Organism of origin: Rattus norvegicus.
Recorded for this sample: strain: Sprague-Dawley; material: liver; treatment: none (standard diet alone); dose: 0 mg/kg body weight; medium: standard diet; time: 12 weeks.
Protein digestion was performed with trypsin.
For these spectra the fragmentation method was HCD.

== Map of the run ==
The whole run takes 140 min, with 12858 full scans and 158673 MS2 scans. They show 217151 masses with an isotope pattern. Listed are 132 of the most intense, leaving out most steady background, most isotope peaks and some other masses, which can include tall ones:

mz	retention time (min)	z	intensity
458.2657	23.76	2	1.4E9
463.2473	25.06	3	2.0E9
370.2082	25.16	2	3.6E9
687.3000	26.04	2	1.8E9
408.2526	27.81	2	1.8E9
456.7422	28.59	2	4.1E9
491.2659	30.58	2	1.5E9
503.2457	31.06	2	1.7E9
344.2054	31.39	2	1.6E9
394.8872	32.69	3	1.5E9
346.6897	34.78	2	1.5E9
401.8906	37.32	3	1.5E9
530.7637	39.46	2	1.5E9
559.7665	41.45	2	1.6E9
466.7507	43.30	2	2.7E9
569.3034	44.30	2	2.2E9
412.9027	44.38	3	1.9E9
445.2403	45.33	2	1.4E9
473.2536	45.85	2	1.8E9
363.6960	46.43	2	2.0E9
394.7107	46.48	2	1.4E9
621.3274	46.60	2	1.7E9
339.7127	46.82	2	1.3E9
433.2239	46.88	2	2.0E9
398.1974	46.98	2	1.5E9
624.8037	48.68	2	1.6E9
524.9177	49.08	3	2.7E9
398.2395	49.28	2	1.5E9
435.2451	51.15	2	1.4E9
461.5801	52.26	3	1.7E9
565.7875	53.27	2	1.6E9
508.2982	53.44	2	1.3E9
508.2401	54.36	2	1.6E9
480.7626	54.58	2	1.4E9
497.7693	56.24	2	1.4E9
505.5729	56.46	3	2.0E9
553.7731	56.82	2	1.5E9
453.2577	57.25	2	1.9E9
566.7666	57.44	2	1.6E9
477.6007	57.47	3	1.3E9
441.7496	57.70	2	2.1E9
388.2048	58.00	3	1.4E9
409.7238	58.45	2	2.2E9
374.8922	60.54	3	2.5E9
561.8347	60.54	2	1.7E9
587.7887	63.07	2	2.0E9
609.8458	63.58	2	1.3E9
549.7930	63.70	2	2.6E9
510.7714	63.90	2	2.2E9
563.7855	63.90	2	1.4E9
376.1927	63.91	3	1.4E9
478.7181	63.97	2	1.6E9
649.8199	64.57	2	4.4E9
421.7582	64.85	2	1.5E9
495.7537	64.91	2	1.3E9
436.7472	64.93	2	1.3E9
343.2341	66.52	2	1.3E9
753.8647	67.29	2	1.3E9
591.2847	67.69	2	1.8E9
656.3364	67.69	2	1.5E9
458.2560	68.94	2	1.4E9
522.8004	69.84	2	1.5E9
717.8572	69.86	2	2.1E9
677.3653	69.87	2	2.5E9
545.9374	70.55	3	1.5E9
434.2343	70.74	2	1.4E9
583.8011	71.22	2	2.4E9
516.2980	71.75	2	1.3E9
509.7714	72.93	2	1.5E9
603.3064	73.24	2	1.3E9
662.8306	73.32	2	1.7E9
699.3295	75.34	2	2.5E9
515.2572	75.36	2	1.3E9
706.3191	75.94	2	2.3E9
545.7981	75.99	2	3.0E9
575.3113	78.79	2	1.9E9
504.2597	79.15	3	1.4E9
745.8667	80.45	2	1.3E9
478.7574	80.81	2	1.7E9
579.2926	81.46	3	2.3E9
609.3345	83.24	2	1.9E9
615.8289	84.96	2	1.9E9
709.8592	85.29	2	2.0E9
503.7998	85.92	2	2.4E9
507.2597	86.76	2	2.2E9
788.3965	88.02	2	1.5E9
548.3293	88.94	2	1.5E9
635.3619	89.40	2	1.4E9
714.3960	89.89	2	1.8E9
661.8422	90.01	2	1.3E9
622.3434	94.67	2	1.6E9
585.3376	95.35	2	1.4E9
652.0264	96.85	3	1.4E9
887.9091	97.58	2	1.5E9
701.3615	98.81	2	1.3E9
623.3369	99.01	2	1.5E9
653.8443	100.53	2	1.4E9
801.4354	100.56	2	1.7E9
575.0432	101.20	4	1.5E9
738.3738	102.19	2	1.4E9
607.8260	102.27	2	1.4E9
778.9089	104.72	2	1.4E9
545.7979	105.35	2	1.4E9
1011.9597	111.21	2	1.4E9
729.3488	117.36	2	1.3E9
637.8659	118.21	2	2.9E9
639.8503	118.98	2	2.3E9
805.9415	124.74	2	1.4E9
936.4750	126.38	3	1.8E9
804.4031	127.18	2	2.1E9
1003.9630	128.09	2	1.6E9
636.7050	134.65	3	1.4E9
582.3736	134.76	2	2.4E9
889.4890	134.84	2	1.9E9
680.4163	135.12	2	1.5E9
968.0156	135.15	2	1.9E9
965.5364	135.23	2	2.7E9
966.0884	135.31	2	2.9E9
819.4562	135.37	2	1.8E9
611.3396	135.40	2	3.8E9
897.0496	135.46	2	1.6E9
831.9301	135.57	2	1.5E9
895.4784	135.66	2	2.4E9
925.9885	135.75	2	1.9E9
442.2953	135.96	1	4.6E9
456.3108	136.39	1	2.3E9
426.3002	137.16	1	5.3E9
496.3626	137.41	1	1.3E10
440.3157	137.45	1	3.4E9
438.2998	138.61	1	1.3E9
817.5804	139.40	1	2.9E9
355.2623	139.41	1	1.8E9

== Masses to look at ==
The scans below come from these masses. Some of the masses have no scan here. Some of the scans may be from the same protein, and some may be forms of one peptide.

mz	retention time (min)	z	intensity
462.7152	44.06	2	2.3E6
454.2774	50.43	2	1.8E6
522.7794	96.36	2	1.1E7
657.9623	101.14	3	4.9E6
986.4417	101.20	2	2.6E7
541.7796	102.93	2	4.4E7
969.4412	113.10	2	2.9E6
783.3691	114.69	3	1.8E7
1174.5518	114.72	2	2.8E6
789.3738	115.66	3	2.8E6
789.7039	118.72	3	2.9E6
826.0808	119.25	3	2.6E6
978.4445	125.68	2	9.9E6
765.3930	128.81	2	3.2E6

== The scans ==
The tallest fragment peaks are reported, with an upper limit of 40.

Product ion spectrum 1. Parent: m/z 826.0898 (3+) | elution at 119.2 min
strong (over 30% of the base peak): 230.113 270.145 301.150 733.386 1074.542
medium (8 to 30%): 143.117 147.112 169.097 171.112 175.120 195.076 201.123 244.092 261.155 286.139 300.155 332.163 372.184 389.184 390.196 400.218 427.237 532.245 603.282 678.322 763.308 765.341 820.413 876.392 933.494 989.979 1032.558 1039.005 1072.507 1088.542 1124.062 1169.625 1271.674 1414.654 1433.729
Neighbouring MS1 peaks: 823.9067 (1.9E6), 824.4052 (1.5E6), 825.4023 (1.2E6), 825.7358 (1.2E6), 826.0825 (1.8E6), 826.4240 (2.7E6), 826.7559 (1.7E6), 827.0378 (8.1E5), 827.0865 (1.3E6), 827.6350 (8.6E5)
Leading candidate: TQAVVDQSDVYTHVLSPFVENK (strong, 90%)
Source protein: Regulator of MON1-CCZ1 complex (Rmc1, Q5PPI8)
Annotated peaks: 143.117 -> int. AV-28, 147.112 -> y1, 171.112 -> int. AV, 201.123 -> int. LS, 230.113 -> b2, 244.092 -> int. DQ, 261.155 -> y2, 301.150 -> b3, 372.184 -> y3-18, 390.196 -> y3, 400.218 -> b4, 733.386 -> y6, 820.413 -> y7, 933.494 -> y8, 1032.558 -> y9, 1039.005 -> y18^2, 1088.542 -> y19^2, 1124.062 -> y20^2, 1169.625 -> y10, 1433.729 -> y12

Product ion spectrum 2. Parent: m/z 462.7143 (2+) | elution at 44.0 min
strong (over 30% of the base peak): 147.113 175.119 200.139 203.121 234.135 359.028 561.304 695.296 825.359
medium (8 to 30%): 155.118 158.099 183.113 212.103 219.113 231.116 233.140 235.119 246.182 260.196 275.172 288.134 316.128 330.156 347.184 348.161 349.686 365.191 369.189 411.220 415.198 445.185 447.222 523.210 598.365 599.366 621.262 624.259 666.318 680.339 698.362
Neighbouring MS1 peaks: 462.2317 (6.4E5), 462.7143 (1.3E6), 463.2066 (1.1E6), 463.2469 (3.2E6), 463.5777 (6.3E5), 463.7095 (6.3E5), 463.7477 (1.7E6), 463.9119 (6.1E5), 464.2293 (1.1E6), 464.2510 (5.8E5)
Leading candidate: VGFGQ[Deamidated]C[Carbamidomethyl]AGK (weak, 55%)
Source protein: Fumarylacetoacetase (Fah, P25093), if the peptide is right
Annotated peaks: 147.113 -> y1, 275.172 -> y3, 621.262 -> y6, 825.359 -> y8

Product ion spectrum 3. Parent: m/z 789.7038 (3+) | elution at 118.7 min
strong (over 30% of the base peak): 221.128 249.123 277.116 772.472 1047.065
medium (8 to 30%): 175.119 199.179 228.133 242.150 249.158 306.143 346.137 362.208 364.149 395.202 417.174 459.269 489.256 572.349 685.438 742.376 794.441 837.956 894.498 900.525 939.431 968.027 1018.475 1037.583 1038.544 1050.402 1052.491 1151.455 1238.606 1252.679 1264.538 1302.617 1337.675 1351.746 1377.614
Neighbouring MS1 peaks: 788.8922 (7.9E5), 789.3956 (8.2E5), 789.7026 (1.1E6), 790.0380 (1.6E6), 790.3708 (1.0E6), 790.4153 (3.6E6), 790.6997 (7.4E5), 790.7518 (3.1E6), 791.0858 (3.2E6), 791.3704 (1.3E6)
Leading candidate: TFLLDGDEVIITGHC[Carbamidomethyl]Q[Deamidated]GDGYR (moderate, 80%)
Source protein: Fumarylacetoacetase (Fah, P25093), if the peptide is right
Annotated peaks: 175.119 -> y1, 221.128 -> a2, 249.123 -> b2, 362.208 -> b3, 395.202 -> y3, 1050.402 -> y9, 1151.455 -> y10, 1264.538 -> y11, 1377.614 -> y12

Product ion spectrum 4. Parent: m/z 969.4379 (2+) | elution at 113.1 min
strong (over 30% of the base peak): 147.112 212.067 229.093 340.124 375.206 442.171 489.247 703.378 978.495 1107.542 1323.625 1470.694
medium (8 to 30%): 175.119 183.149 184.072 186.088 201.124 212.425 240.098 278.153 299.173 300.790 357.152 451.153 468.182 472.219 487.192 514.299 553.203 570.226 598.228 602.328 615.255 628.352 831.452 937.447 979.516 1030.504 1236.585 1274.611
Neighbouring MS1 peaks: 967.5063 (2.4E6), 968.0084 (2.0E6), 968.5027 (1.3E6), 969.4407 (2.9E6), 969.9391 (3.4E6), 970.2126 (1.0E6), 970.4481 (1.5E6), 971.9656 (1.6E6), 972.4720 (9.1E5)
Leading candidate: D[Dehydrated]GGQQFSEEFQTLNPMK (strong, 85%)
Source protein: Maleylacetoacetate isomerase (Gstz1, P57113)
Annotated peaks: 147.112 -> y1, 184.072 -> a3, 186.088 -> int. GQ, 212.067 -> b3, 278.153 -> y2, 340.124 -> b4, 375.206 -> y3, 451.153 -> b5-17, 468.182 -> b5, 472.219 -> y4-17, 489.247 -> y4, 598.228 -> b6-17, 602.328 -> y5, 615.255 -> b6, 703.378 -> y6, 831.452 -> y7, 978.495 -> y8, 1107.542 -> y9, 1236.585 -> y10, 1323.625 -> y11, 1470.694 -> y12

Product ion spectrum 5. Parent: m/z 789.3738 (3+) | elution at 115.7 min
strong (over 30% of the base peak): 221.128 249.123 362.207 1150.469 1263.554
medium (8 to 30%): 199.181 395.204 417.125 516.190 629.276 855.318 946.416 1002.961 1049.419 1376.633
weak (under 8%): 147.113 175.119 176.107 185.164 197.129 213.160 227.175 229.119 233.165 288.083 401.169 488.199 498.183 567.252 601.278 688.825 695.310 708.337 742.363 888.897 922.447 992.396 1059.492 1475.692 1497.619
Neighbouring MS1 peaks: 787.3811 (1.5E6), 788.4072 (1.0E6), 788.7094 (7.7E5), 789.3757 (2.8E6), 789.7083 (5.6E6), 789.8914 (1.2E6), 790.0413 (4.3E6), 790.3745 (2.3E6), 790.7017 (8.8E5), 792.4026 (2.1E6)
Leading candidate: TFLLDGDEVIITGHC[Carbamidomethyl]QGDGYR (very strong, 99%)
Source protein: Fumarylacetoacetase (Fah, P25093)
Annotated peaks: 175.119 -> y1, 185.164 -> int. VI-28, 199.181 -> int. LL-28, 213.160 -> int. VI, 221.128 -> a2, 227.175 -> int. LL, 229.119 -> int. LD, 249.123 -> b2, 288.083 -> int. DGD, 362.207 -> b3, 395.204 -> y3, 401.169 -> int. LDGD, 417.125 -> int. DGDE, 567.252 -> y5, 688.825 -> y12^2, 695.310 -> y6, 888.897 -> y16^2, 946.416 -> y17^2, 992.396 -> y8, 1002.961 -> y18^2, 1049.419 -> y9, 1059.492 -> y19^2, 1150.469 -> y10, 1263.554 -> y11, 1376.633 -> y12, 1475.692 -> y13

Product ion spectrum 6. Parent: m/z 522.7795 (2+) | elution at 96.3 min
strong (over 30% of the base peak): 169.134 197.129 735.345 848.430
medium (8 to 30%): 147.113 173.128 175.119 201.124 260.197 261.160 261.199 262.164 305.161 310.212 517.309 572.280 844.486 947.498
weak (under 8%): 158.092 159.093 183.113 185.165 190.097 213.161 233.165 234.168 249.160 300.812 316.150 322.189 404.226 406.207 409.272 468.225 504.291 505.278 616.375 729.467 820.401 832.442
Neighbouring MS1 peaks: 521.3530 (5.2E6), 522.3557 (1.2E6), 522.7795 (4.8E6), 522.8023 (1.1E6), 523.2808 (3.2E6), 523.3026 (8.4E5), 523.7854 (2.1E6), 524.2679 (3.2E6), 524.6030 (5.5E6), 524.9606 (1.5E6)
Leading candidate: PVLYSYFR (very strong, 99%)
Source protein: Maleylacetoacetate isomerase (Gstz1, P57113)
Annotated peaks: 158.092 -> y1-17, 169.134 -> a2, 175.119 -> y1, 185.165 -> int. VL-28, 197.129 -> b2, 213.161 -> int. VL, 305.161 -> y2-17, 310.212 -> b3, 322.189 -> y2, 468.225 -> y3-17, 572.280 -> y4, 735.345 -> y5, 848.430 -> y6, 947.498 -> y7

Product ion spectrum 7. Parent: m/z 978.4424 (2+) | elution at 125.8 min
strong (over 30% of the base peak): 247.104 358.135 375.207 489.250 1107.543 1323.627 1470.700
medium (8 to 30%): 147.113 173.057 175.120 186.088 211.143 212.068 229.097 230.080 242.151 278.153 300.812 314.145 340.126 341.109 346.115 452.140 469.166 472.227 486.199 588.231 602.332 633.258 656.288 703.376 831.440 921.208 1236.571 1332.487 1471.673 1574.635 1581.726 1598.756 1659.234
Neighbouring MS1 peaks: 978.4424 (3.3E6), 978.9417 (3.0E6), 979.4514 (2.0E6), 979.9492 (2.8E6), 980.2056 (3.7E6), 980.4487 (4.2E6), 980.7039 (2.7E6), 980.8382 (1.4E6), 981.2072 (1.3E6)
Against scan 4, the neutral mass is about 18.01 Da heavier. The peaks in common include that scan's y4, y5, y6, y7, y9, y10, y11 and y12. Shifted by that mass: that scan's b3 to 230.080, b4 to 358.135, b5 to 486.199, b6 to 633.258.
Leading candidate: DGGQQFSEEFQTLNPMK (very strong, 99%)
Source protein: Maleylacetoacetate isomerase (Gstz1, P57113)
Annotated peaks: 147.113 -> y1, 173.057 -> b2, 186.088 -> int. GQ, 212.068 -> b3-18, 230.080 -> b3, 278.153 -> y2, 314.145 -> int. GQQ, 340.126 -> b4-18, 341.109 -> b4-17, 358.135 -> b4, 375.207 -> y3, 469.166 -> b5-17, 472.227 -> y4-17, 486.199 -> b5, 489.250 -> y4, 602.332 -> y5, 633.258 -> b6, 703.376 -> y6, 831.440 -> y7, 1107.543 -> y9, 1236.571 -> y10, 1323.627 -> y11, 1470.700 -> y12, 1581.726 -> y13-17, 1598.756 -> y13

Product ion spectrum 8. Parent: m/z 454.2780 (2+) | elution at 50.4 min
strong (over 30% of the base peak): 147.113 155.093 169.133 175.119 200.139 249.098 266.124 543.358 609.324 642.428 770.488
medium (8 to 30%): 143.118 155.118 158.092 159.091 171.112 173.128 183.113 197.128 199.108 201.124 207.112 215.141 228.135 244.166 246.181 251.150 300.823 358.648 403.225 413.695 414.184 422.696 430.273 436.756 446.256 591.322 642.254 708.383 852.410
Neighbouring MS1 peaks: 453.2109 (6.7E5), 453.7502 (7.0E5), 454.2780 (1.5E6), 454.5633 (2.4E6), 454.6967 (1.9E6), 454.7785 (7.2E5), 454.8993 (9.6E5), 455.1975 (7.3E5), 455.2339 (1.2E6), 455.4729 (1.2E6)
Leading candidate: HQVLAALR (very strong, 99%)
Source protein: Regulator of MON1-CCZ1 complex (Rmc1, Q5PPI8)
Annotated peaks: 158.092 -> y1-17, 175.119 -> y1, 249.098 -> b2-17, 266.124 -> b2, 430.273 -> y4, 543.358 -> y5, 642.428 -> y6, 770.488 -> y7

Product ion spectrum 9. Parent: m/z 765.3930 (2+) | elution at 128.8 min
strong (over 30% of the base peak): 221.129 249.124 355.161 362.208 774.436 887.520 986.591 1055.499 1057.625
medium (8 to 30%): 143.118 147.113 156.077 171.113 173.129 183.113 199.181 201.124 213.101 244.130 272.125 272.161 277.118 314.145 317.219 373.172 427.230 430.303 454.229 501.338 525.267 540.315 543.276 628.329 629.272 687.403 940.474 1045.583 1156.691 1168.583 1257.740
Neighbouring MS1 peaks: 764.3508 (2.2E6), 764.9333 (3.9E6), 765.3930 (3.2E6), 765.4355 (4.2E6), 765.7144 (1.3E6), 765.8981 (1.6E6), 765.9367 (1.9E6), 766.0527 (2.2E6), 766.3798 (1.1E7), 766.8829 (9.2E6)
Relative to scan 5, this peptide measures about 836.33 Da lighter. The peaks in common include scan 5's b2 and b3. Moved by the same mass: scan 5's y10 to 314.145 (y3 here), y11 to 427.230 (y4 here), y12 to 540.315 (y5 here).
Leading candidate: TFLLDGDEVIITGH (very strong, 99%)
Source protein: Fumarylacetoacetase (Fah, P25093)
Annotated peaks: 156.077 -> y1, 213.101 -> y2, 221.129 -> a2, 249.124 -> b2, 272.161 -> int. ITG, 314.145 -> y3, 362.208 -> b3, 427.230 -> y4, 540.315 -> y5, 940.474 -> y9, 1055.499 -> y10, 1168.583 -> y11

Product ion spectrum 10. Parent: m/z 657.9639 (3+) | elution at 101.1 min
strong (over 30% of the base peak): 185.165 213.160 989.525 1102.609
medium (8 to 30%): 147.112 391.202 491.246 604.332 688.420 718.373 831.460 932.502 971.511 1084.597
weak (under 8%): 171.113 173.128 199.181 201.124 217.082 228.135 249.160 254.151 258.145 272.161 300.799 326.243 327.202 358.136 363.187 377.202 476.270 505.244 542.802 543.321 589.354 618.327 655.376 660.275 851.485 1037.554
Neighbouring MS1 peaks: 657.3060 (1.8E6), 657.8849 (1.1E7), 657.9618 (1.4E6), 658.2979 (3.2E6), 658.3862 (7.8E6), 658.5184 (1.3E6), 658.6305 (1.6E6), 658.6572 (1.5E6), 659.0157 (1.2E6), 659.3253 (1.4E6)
Relative to scan 7, this peptide measures about 16.00 Da heavier. The peaks in common include scan 7's b4 and y1. Moved by the same mass: that scan's y3 to 391.202, y4 to 505.244, y5 to 618.327.
Leading candidate: DGGQQFSEEFQTLNPM[Oxidation]K (strong, 90%)
Source protein: Maleylacetoacetate isomerase (Gstz1, P57113)
Annotated peaks: 147.112 -> y1, 327.202 -> y3-64, 358.136 -> b4, 391.202 -> y3, 505.244 -> y4, 618.327 -> y5, 655.376 -> y6-64
Probable second peptide in the scan: VILGTLNLNTEK (2+, m/z 657.88): 213.160 -> b2, 326.243 -> b3, 377.202 -> y3, 491.246 -> y4, 604.332 -> y5, 718.373 -> y6, 831.460 -> y7, 932.502 -> y8, 989.525 -> y9, 1102.609 -> y10

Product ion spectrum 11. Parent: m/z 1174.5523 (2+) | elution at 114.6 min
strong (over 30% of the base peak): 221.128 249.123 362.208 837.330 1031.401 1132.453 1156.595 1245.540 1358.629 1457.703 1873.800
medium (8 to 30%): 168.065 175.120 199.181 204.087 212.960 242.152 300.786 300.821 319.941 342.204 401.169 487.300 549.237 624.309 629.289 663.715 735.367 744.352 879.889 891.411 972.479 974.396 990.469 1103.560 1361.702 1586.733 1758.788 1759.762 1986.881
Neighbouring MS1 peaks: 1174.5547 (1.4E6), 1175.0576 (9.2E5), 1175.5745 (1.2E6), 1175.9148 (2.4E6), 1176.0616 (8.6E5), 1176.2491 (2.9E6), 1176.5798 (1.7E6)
Compared with scan 5, the neutral mass is about 18.01 Da lighter. The peaks in common include that scan's b2, b3 and y1. Moved by the same mass: scan 5's y5 to 549.237, y8 to 974.396, y9 to 1031.401, y10 to 1132.453, y11 to 1245.540.
Leading candidate: TFLLDGDEVIITGHC[Carbamidomethyl]QGD[Dehydrated]GYR (strong, 85%)
Source protein: Fumarylacetoacetase (Fah, P25093)
Annotated peaks: 175.120 -> y1, 221.128 -> a2, 249.123 -> b2, 342.204 -> int. LLD, 362.208 -> b3, 401.169 -> int. LDGD, 549.237 -> y5, 744.352 -> b7-18, 837.330 -> y7, 879.889 -> y16^2, 891.411 -> b8, 972.479 -> b9-18, 974.396 -> y8, 990.469 -> b9, 1031.401 -> y9, 1103.560 -> b10, 1132.453 -> y10, 1245.540 -> y11, 1358.629 -> y12, 1457.703 -> y13, 1586.733 -> y14, 1758.788 -> y16, 1873.800 -> y17, 1986.881 -> y18

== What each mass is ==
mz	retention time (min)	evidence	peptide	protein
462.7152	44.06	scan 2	VGFGQ[Deamidated]C[Carbamidomethyl]AGK (uncertain)	Fah, if the peptide is right
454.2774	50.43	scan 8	HQVLAALR	Rmc1
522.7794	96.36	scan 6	PVLYSYFR	Gstz1
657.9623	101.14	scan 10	DGGQQFSEEFQTLNPM[Oxidation]K	Gstz1
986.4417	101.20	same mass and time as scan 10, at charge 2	DGGQQFSEEFQTLNPM[Oxidation]K	Gstz1
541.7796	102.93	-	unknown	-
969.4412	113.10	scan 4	D[Dehydrated]GGQQFSEEFQTLNPMK	Gstz1
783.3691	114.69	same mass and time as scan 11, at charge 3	TFLLDGDEVIITGHC[Carbamidomethyl]QGD[Dehydrated]GYR	Fah
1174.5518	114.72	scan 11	TFLLDGDEVIITGHC[Carbamidomethyl]QGD[Dehydrated]GYR	Fah
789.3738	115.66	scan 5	TFLLDGDEVIITGHC[Carbamidomethyl]QGDGYR	Fah
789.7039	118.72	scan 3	TFLLDGDEVIITGHC[Carbamidomethyl]Q[Deamidated]GDGYR (uncertain)	Fah, if the peptide is right
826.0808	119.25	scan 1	TQAVVDQSDVYTHVLSPFVENK	Rmc1
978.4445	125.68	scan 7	DGGQQFSEEFQTLNPMK	Gstz1
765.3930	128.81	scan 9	TFLLDGDEVIITGH	Fah

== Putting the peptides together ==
- Scans 1 and 8: 2 peptides of Regulator of MON1-CCZ1 complex (Rmc1, Q5PPI8). These scans cover residues 451-472 and 573-580 of its 657 residues.
- Scans 4, 6, 7 and 10: 2 peptides of Maleylacetoacetate isomerase (Gstz1, P57113). These scans cover residues 6-13 and 41-57 of its 216 residues.
- Scans 5, 9 and 11: 2 peptides of Fumarylacetoacetase (Fah, P25093). These scans cover residues 382-402 of its 419 residues. Scans 2 and 3 may belong here too.